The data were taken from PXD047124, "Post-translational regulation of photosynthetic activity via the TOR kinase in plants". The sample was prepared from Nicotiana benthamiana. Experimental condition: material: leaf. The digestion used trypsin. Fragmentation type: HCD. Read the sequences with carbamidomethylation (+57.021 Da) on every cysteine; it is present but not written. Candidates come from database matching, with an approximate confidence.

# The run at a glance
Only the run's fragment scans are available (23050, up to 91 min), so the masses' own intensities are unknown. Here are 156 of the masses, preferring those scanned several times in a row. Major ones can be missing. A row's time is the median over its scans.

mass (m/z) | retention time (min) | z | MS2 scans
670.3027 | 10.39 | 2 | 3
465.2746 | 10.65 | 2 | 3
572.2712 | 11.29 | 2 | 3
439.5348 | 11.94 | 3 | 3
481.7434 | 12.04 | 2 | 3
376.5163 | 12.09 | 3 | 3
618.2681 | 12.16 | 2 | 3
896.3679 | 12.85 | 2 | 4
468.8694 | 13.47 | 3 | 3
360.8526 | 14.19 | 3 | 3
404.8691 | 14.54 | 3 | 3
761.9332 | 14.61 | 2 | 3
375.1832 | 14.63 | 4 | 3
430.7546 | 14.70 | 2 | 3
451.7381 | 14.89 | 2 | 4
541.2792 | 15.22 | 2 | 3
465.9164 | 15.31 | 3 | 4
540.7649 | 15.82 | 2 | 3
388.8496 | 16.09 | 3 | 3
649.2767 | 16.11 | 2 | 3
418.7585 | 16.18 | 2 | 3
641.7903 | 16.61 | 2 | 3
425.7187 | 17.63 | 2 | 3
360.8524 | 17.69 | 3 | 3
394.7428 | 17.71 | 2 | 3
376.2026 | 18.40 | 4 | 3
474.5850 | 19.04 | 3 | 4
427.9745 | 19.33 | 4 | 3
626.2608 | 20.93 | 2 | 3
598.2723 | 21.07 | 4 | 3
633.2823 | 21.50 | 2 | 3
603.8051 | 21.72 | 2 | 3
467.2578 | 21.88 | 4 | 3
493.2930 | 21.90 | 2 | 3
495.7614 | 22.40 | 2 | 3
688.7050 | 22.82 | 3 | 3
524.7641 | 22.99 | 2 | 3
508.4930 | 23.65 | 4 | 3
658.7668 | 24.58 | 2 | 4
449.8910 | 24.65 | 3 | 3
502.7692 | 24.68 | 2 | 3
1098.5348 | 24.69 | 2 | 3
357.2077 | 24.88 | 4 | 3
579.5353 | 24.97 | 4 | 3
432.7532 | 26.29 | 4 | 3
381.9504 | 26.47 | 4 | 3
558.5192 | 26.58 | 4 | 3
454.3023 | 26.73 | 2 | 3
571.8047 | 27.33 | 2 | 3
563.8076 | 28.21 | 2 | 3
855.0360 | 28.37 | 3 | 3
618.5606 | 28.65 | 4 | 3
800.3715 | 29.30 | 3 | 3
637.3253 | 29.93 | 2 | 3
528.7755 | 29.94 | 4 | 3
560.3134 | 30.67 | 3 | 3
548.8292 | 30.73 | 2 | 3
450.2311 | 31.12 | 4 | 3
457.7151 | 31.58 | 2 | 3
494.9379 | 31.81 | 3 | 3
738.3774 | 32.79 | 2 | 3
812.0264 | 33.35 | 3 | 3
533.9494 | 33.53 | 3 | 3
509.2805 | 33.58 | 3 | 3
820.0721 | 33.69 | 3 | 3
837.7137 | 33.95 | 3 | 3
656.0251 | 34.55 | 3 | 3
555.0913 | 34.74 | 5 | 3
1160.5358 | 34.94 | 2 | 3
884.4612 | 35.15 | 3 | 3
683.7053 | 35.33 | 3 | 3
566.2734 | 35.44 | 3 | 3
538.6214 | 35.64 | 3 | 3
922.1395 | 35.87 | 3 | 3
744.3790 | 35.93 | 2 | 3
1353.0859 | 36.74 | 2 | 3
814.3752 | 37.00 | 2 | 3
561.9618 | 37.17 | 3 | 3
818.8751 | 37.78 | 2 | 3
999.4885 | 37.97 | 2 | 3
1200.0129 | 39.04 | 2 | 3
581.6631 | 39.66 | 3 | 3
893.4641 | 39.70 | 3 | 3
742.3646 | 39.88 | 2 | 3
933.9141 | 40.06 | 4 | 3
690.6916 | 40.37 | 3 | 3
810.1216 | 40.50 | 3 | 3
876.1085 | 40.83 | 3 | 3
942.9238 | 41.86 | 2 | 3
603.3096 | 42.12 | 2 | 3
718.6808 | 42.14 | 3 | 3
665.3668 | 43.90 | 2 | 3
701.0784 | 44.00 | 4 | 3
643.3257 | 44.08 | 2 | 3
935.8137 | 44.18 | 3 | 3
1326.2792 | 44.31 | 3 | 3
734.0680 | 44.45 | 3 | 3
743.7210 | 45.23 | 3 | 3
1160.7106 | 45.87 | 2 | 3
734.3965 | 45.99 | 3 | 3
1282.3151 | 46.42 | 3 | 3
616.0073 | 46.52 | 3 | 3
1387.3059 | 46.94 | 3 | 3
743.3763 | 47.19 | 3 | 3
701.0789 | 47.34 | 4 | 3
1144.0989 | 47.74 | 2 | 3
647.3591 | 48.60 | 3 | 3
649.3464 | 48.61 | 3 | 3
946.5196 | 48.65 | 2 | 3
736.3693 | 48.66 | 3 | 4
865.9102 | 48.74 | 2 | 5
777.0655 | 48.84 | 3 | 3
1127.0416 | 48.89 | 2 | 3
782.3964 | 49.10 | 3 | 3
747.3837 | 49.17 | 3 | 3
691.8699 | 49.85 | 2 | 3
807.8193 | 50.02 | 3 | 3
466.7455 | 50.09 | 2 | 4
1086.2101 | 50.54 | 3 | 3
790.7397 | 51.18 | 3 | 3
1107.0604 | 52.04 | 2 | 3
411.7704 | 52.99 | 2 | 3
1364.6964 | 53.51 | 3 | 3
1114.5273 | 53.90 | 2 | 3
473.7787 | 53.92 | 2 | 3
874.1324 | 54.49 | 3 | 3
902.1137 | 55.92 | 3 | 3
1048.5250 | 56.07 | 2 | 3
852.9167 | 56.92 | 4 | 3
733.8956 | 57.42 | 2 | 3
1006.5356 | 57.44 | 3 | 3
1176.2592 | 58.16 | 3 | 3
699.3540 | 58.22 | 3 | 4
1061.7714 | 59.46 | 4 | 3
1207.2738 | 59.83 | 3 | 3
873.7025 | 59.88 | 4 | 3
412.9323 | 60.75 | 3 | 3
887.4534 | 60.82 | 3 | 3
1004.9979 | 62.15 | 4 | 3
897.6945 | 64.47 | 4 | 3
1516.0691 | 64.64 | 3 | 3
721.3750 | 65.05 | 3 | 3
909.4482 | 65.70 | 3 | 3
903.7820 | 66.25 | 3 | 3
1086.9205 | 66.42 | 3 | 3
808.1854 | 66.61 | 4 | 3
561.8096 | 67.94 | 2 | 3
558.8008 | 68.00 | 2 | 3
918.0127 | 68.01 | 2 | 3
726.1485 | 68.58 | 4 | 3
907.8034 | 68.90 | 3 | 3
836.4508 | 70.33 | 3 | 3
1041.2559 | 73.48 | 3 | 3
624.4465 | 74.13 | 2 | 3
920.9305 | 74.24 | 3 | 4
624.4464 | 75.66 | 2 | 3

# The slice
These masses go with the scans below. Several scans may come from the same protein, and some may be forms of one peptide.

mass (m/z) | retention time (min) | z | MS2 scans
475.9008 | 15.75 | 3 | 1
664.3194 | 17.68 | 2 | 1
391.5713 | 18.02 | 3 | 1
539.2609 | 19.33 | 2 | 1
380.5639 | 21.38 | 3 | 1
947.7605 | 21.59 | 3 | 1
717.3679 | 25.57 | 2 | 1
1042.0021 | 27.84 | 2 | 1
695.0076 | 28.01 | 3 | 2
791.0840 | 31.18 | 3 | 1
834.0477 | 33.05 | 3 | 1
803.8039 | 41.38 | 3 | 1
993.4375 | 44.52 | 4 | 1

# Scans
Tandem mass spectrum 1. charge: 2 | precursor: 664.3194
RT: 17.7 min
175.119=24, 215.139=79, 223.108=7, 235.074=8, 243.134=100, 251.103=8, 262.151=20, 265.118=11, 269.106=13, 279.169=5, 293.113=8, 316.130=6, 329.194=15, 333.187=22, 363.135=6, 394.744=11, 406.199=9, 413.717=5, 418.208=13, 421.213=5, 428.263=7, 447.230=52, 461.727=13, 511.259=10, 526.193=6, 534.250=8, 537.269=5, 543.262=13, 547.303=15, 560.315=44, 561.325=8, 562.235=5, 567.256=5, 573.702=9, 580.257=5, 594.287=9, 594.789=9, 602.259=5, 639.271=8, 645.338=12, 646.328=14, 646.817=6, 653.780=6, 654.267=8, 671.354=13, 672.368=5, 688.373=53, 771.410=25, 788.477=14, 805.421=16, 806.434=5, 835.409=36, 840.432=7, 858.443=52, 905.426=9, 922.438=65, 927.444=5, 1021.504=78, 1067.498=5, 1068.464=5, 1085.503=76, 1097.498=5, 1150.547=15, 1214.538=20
Peptide: IEYSM(+15.99)QLNASR (0.99)
Ion assignments: 175.119 -> y1 +R, 262.151 -> y2 +S, 333.187 -> y3 +A, 447.230 -> y4 +N, 560.315 -> y5 +L, 688.373 -> y6 +Q, 835.409 -> y7 +M(+15.99), 418.208 -> y7++, 922.438 -> y8 +S, 461.727 -> y8++, 1085.503 -> y9 +Y, 543.262 -> y9++, 1214.538 -> y10 +E, 243.134 -> b2 +IE, 406.199 -> b3 +Y, 671.354 -> y6-NH3, 771.410 -> y7-CH4SO, 858.443 -> y8-CH4SO, 1021.504 -> y9-CH4SO, 1067.498 -> y9-H2O, 1068.464 -> y9-NH3, 511.259 -> y9-CH4SO++, 534.250 -> y9-H2O++, 1150.547 -> y10-CH4SO, 215.139 -> a2, 223.108 -> int(YS-CO), 235.074 -> int(SM(+15.99)), 251.103 -> int(YS), 265.118 -> int(EY-CO), 293.113 -> int(EY), 363.135 -> int(SM(+15.99)Q), 526.193 -> int(YSM(+15.99)Q)

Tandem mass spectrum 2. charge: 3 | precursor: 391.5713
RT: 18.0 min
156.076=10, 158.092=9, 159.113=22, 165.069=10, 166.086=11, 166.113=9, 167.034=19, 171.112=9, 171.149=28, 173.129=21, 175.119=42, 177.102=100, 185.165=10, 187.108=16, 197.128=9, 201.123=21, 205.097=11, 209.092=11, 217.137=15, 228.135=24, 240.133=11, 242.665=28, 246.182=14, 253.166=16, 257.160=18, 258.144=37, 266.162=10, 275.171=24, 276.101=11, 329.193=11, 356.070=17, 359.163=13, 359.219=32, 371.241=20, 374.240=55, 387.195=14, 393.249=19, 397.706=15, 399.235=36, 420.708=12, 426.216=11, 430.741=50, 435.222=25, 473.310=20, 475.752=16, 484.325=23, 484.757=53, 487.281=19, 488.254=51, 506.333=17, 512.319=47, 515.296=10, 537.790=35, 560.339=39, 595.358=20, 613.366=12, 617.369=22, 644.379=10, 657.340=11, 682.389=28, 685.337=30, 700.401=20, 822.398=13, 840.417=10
Peptide: IRELTSVVQK (0.99)
Ion assignments: 275.171 -> y2 +QK, 374.240 -> y3 +V, 473.310 -> y4 +V, 560.339 -> y5 +S, 399.235 -> b3 +IRE, 512.319 -> b4 +L, 613.366 -> b5 +T, 700.401 -> b6 +S, 257.160 -> y2-H2O, 258.144 -> y2-NH3, 253.166 -> b2-NH3, 595.358 -> b5-H2O, 682.389 -> b6-H2O, 371.241 -> a3, 484.325 -> a4

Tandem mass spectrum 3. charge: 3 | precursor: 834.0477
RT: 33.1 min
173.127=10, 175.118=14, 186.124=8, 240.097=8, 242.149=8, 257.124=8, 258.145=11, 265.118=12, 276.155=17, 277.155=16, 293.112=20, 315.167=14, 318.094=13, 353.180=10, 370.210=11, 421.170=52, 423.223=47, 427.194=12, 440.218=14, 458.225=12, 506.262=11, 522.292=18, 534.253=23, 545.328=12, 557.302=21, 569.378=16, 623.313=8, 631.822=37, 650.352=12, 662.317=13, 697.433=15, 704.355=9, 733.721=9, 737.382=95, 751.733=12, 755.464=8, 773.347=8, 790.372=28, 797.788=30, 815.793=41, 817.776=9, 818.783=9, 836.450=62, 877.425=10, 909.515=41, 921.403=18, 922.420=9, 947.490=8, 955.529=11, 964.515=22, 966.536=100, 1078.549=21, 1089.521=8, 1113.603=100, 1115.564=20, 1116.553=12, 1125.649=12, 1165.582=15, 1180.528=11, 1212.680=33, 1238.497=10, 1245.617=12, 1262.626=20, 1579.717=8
Peptide: YEQIQQMSDDPSNQVSQVFEK (0.99)
Ion assignments: 276.155 -> y2 +EK, 423.223 -> y3 +F, 522.292 -> y4 +V, 650.352 -> y5 +Q, 737.382 -> y6 +S, 836.450 -> y7 +V, 964.515 -> y8 +Q, 1078.549 -> y9 +N, 1165.582 -> y10 +S, 1262.626 -> y11 +P, 631.822 -> y11++, 1579.717 -> y14 +SDD, 293.112 -> b2 +YE, 421.170 -> b3 +Q, 534.253 -> b4 +I, 662.317 -> b5 +Q, 790.372 -> b6 +Q, 921.403 -> b7 +M, 1238.497 -> b10 +SDD, 258.145 -> y2-H2O, 947.490 -> y8-NH3, 1245.617 -> y11-NH3, 623.313 -> y11-NH3++, 773.347 -> b6-NH3, 265.118 -> a2, 506.262 -> a4, 242.149 -> int(QI), 257.124 -> int(QQ), 315.167 -> int(QVS), 318.094 -> int(SDD), 370.210 -> int(QIQ), 427.194 -> int(PSNQ)

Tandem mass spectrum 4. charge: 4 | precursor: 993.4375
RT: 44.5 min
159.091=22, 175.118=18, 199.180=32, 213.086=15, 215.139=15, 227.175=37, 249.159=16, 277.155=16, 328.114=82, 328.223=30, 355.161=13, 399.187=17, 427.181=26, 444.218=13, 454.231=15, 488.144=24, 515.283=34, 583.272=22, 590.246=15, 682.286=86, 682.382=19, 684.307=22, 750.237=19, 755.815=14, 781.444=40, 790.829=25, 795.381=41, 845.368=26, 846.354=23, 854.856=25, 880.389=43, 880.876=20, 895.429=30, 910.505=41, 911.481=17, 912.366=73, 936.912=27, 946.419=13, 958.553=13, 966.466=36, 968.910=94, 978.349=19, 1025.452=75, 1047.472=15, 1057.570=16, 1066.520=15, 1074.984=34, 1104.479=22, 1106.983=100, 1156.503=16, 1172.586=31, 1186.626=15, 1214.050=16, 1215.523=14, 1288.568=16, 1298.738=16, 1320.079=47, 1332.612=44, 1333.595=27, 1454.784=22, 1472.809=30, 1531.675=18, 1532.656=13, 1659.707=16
Peptide: LITPEGAVEFDCPDDVYILDQAEEM(+15.99)GHDLPYSCR (0.99)
Ion assignments: 175.118 -> y1 +R, 682.286 -> y5, 795.381 -> y6 +L, 1047.472 -> y8 +HD, 1104.479 -> y9 +G, 790.829 -> y13++, 854.856 -> y14++ +Q, 912.366 -> y15++ +D, 968.910 -> y16++ +L, 1025.452 -> y17++ +I, 1106.983 -> y18++ +Y, 1156.503 -> y19++ +V, 1214.050 -> y20++ +D, 1320.079 -> y22++ +PD, 880.389 -> y22+++, 227.175 -> b2 +LI, 328.223 -> b3 +T, 682.382 -> b7, 781.444 -> b8 +V, 910.505 -> b9 +E, 1057.570 -> b10 +F, 1172.586 -> b11 +D, 1332.612 -> b12 +C, 1659.707 -> b15 +PDD, 846.354 -> y14-NH3++, 936.912 -> y16-CH4SO++, 1074.984 -> y18-CH4SO++, 199.180 -> a2, 213.086 -> int(PD), 215.139 -> int(IT), 249.159 -> int(YI-CO), 277.155 -> int(YI), 328.114 -> int(PDD), 355.161 -> int(PEGA), 427.181 -> int(PDDV), 454.231 -> int(PEGAV), 488.144 -> int(DCPD), 583.272 -> int(PEGAVE), 590.246 -> int(PDDVY)

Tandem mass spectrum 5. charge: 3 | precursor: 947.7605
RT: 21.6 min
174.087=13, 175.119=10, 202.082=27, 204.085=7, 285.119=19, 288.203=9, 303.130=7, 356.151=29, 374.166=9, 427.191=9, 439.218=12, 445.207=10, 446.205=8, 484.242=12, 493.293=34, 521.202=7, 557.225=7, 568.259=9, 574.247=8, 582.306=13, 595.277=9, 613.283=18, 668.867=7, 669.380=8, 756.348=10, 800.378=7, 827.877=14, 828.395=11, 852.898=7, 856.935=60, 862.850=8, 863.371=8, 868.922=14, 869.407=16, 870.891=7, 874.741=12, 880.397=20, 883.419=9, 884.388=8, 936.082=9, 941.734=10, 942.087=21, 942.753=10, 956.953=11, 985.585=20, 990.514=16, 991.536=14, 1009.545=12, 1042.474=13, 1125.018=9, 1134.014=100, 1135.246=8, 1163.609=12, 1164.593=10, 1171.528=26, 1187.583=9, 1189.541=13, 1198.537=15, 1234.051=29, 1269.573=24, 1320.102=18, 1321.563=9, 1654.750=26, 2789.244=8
Peptide: DSTAAEPEEKEPEEKEMTLEEYEK (0.90)
Ion assignments: 439.218 -> y3 +YEK, 568.259 -> y4 +E, 1042.474 -> y8, 1654.750 -> y13, 827.877 -> y13++, 1134.014 -> y18++, 1198.537 -> y19++ +E, 1234.051 -> y20++ +A, 1269.573 -> y21++ +A, 1320.102 -> y22++ +T, 880.397 -> y22+++, 1125.018 -> y18-H2O++, 1189.541 -> y19-H2O++, 484.242 -> int(PEEK), 613.283 -> int(PEEKE)

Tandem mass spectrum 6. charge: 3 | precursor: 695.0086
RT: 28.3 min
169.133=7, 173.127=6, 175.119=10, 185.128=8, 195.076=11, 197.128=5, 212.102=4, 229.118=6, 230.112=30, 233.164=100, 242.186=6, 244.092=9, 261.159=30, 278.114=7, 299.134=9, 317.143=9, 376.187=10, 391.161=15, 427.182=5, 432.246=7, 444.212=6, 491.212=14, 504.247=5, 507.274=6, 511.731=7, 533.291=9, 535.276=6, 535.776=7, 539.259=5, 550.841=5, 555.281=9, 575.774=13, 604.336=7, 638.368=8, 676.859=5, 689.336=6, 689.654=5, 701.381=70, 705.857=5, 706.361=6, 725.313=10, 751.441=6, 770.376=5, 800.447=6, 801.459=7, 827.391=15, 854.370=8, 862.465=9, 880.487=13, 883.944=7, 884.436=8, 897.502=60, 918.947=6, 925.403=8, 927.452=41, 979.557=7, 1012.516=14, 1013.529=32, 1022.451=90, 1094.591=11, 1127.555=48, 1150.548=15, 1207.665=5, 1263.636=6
Peptide: TQSINEFLKPAEGENYSR (0.99)
Ion assignments: 175.119 -> y1 +R, 539.259 -> y4 +NYS, 725.313 -> y6 +GE, 854.370 -> y7 +E, 925.403 -> y8 +A, 1022.451 -> y9 +P, 511.731 -> y9++, 1150.548 -> y10 +K, 575.774 -> y10++, 1263.636 -> y11 +L, 705.857 -> y12++ +F, 770.376 -> y13++ +E, 827.391 -> y14++ +N, 883.944 -> y15++ +I, 927.452 -> y16++ +S, 230.112 -> b2 +TQ, 317.143 -> b3 +S, 918.947 -> y16-NH3++, 212.102 -> b2-H2O, 299.134 -> b3-H2O, 689.336 -> precursor-NH3+++, 391.161 -> int(NEF), 444.212 -> int(SINE), 504.247 -> int(INEF), 706.361 -> y12++ isotope

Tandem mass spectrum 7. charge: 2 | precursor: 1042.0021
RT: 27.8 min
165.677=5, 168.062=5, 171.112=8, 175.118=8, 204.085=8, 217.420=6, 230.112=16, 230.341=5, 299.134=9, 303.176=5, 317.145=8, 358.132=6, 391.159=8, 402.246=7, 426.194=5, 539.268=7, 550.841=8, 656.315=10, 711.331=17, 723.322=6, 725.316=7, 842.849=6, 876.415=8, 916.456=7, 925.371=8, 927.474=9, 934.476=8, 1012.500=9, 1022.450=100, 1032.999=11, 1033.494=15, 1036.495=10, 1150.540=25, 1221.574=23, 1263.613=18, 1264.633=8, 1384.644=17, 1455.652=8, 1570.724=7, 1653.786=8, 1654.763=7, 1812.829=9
The same neutral mass as scan 6, at another charge and at about the same time. Shared peaks include that scan's b2, b3, y1, y6, y9, y10 and y11.
Peptide: TQSINEFLKPAEGENYSR (0.90)
Ion assignments: 175.118 -> y1 +R, 725.316 -> y6, 1022.450 -> y9 +PAE, 1150.540 -> y10 +K, 1263.613 -> y11 +L, 1653.786 -> y14 +NEF, 230.112 -> b2 +TQ, 317.145 -> b3 +S, 299.134 -> b3-H2O, 916.456 -> b8-NH3, 1032.999 -> precursor-H2O++, 1033.494 -> precursor-NH3++, 391.159 -> int(NEF)

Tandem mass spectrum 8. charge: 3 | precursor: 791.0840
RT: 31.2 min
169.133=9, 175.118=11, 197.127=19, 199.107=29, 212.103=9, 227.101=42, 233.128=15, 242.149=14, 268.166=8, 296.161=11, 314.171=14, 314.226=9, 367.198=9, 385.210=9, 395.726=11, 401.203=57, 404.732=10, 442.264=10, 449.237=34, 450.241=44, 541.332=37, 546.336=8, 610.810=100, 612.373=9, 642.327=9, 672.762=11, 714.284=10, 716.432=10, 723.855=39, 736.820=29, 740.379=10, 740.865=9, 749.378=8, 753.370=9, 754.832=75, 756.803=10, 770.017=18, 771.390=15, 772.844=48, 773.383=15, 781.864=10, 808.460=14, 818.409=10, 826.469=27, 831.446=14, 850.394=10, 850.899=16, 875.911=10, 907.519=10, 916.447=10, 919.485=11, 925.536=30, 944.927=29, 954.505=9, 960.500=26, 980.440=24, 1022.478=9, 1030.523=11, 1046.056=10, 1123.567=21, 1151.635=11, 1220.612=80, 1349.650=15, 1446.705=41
Peptide: (+42.01)-ASLKVPTSVPEPYEDAEQLKK (0.99)
Ion assignments: 716.432 -> y6, 831.446 -> y7 +D, 960.500 -> y8 +E, 1123.567 -> y9 +Y, 1220.612 -> y10 +P, 610.810 -> y10++, 1349.650 -> y11 +E, 1446.705 -> y12 +P, 723.855 -> y12++, 773.383 -> y13++ +V, 314.171 -> b3 +(+42.01)-ASL, 442.264 -> b4 +K, 541.332 -> b5 +V, 826.469 -> b8 +PTS, 925.536 -> b9 +V, 1151.635 -> b11 +PE, 296.161 -> b3-H2O, 808.460 -> b8-H2O, 404.732 -> b8-H2O++, 907.519 -> b9-H2O, 169.133 -> int(VP-CO), 197.127 -> int(VP), 199.107 -> int(PT), 227.101 -> int(PE), 242.149 -> int(QL), 385.210 -> int(VPTS)

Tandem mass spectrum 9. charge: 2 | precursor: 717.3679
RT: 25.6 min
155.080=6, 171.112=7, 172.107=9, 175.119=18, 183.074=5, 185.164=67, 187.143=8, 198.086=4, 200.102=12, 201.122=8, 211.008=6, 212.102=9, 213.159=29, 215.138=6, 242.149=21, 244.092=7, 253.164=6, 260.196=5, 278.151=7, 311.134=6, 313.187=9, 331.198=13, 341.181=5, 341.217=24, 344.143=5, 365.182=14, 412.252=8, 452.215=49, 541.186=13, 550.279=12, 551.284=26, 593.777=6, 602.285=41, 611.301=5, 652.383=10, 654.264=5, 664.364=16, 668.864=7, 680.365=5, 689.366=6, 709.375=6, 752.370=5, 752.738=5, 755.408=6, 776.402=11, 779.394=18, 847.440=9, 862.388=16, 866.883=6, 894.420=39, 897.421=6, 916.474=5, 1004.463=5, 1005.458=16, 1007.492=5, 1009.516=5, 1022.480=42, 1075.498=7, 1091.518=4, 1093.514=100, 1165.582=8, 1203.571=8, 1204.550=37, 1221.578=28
Peptide: VLQAQDDLVSSMK (0.99)
Ion assignments: 278.151 -> y2 +MK, 365.182 -> y3 +S, 452.215 -> y4 +S, 551.284 -> y5 +V, 664.364 -> y6 +L, 779.394 -> y7 +D, 894.420 -> y8 +D, 1022.480 -> y9 +Q, 1093.514 -> y10 +A, 1221.578 -> y11 +Q, 213.159 -> b2 +VL, 341.217 -> b3 +Q, 412.252 -> b4 +A, 1004.463 -> y9-H2O, 1005.458 -> y9-NH3, 1075.498 -> y10-H2O, 1203.571 -> y11-H2O, 1204.550 -> y11-NH3, 602.285 -> y11-H2O++, 185.164 -> a2, 172.107 -> int(QA-CO), 200.102 -> int(QA), 242.149 -> int(LQ), 244.092 -> int(QD), 313.187 -> int(LQA), 344.143 -> int(DDL)

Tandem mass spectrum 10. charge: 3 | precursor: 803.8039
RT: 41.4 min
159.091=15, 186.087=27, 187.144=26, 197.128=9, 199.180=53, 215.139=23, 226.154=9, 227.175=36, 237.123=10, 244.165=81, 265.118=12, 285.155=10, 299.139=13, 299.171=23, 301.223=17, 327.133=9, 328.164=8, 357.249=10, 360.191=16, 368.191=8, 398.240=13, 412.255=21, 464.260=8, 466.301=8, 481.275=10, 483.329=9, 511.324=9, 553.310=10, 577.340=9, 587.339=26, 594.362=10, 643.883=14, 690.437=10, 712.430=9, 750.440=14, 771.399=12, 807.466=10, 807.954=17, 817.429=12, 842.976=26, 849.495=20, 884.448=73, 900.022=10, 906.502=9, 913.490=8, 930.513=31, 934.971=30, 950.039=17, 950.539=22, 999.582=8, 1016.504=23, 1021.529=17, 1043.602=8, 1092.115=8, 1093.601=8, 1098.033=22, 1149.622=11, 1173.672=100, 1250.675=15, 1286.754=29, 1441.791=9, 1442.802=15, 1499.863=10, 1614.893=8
Peptide: LLGQVTIANGGVLPNIHQNLLPK (0.75)
Ion assignments: 244.165 -> y2 +PK, 357.249 -> y3 +L, 712.430 -> y6 +QNL, 849.495 -> y7 +H, 1173.672 -> y10 +PNI, 587.339 -> y10++, 1286.754 -> y11 +L, 643.883 -> y11++, 1499.863 -> y14 +GGV, 750.440 -> y14++, 807.466 -> y15++ +N, 842.976 -> y16++ +A, 950.039 -> y18++ +TI, 999.582 -> y19++ +V, 1092.115 -> y21++ +GQ, 227.175 -> b2 +LL, 412.255 -> b4 +GQ, 511.324 -> b5 +V, 226.154 -> y2-H2O, 594.362 -> b6-H2O, 199.180 -> a2, 483.329 -> a5, 186.087 -> int(GQ), 187.144 -> int(TI-CO), 197.128 -> int(TI-H2O), 215.139 -> int(TI), 285.155 -> int(GQV), 299.171 -> int(LGQ), 328.164 -> int(NGGV), 398.240 -> int(LGQV), 950.539 -> y18++ isotope

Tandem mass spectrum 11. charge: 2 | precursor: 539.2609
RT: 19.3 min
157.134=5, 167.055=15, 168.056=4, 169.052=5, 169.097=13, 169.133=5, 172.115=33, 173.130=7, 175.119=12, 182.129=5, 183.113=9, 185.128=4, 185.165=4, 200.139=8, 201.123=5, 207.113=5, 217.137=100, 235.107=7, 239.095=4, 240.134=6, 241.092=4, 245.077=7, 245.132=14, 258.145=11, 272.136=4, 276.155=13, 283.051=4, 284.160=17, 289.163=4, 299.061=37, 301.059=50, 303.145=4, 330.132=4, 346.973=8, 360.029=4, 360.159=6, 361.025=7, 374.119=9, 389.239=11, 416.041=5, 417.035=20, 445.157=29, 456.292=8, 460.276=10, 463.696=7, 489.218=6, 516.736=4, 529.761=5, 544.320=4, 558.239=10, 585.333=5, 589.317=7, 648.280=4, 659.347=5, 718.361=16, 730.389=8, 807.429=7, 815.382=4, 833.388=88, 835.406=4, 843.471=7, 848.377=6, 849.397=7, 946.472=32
Peptide: MLDEEAIEK (0.99)
Ion assignments: 276.155 -> y2 +EK, 389.239 -> y3 +I, 460.276 -> y4 +A, 589.317 -> y5 +E, 718.361 -> y6 +E, 833.388 -> y7 +D, 946.472 -> y8 +L, 245.132 -> b2 +ML, 360.159 -> b3 +D, 258.145 -> y2-H2O, 815.382 -> y7-H2O, 217.137 -> a2, 157.134 -> int(AI-CO), 185.128 -> int(AI), 245.077 -> int(DE), 330.132 -> int(EEA), 374.119 -> int(DEE), 445.157 -> int(DEEA)

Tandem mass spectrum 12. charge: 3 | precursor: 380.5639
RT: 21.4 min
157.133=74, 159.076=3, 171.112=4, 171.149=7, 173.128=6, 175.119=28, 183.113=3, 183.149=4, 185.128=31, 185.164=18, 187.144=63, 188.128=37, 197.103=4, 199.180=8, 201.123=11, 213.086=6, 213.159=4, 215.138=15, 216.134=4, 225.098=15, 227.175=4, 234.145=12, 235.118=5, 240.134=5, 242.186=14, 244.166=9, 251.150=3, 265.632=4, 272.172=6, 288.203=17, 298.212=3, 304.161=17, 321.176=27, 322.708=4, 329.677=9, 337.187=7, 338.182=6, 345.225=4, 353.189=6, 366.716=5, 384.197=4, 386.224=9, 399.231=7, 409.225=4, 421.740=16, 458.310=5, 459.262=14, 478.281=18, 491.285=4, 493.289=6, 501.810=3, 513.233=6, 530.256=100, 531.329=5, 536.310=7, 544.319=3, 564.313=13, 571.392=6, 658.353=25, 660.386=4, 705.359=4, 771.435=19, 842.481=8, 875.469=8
Peptide: ALLALKPEER (0.99)
Ion assignments: 175.119 -> y1 +R, 304.161 -> y2 +E, 530.256 -> y4 +PE, 265.632 -> y4++, 658.353 -> y5 +K, 329.677 -> y5++, 771.435 -> y6 +L, 386.224 -> y6++, 842.481 -> y7 +A, 421.740 -> y7++, 478.281 -> y8++ +L, 185.128 -> b2 +AL, 298.212 -> b3 +L, 513.233 -> y4-NH3, 157.133 -> a2, 199.180 -> int(LL-CO), 227.175 -> int(LL), 242.186 -> int(LK)

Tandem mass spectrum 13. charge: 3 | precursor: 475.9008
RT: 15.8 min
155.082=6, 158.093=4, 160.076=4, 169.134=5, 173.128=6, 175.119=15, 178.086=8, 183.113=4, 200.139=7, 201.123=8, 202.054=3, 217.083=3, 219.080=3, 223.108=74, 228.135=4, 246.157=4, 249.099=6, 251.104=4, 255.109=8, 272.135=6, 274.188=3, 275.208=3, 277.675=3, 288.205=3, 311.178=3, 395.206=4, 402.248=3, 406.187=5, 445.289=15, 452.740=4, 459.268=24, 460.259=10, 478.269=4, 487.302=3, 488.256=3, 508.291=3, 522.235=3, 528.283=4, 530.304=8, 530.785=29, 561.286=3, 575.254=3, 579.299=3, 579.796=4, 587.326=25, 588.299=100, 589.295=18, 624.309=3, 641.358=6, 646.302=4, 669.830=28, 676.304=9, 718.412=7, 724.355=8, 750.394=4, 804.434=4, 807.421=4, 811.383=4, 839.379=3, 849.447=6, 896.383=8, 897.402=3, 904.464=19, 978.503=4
Peptide: unassigned

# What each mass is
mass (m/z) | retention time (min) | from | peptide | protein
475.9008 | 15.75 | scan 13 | unassigned | -
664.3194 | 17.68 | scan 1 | IEYSM(+15.99)QLNASR | V-type proton ATPase subunit E-like (A0A1U7WHK4)
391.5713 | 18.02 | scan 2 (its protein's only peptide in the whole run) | IRELTSVVQK | 40S ribosomal protein S3-1 (A0A1U7XCY5) (rests on one peptide)
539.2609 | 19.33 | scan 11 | MLDEEAIEK | DNA-directed RNA polymerase II subunit 4 (A0A1U7WNK8)
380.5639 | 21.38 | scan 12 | ALLALKPEER | RggA
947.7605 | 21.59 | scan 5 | DSTAAEPEEKEPEEKEMTLEEYEK | RggA
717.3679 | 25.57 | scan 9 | VLQAQDDLVSSMK | a variant or close relative of V-type proton ATPase subunit E-like (A0A1U7WHK4)
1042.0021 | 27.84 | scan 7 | TQSINEFLKPAEGENYSR | RggA
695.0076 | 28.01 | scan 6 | TQSINEFLKPAEGENYSR | RggA
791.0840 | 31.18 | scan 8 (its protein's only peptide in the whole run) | (+42.01)-ASLKVPTSVPEPYEDAEQLKK | Annexin (A0A1U7XN46) (rests on one peptide)
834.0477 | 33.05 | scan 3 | YEQIQQMSDDPSNQVSQVFEK | DNA-directed RNA polymerase II subunit 4 (A0A1U7WNK8)
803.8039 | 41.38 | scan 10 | LLGQVTIANGGVLPNIHQNLLPK (uncertain) | -
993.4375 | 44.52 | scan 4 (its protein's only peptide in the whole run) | LITPEGAVEFDCPDDVYILDQAEEM(+15.99)GHDLPYSCR | Ferredoxin (P83526) (rests on one peptide)

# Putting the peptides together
- Scans 1 and 9: 2 peptides of V-type proton ATPase subunit E-like (LOC104228646, A0A1U7WHK4, Nicotiana sylvestris) or of its close relatives.
- Scans 3 and 11: 2 peptides of DNA-directed RNA polymerase II subunit 4 (LOC104230419, A0A1U7WNK8, Nicotiana sylvestris). These scans cover residues 37-57 and 118-126 of its 138 residues.
- Scans 5, 6, 7 and 12: 3 peptides of RGG repeats nuclear RNA binding protein A (RggA, Q9SQ56, Nicotiana tabacum). These scans cover residues 156-179, 187-196 and 240-257 of its 299 residues.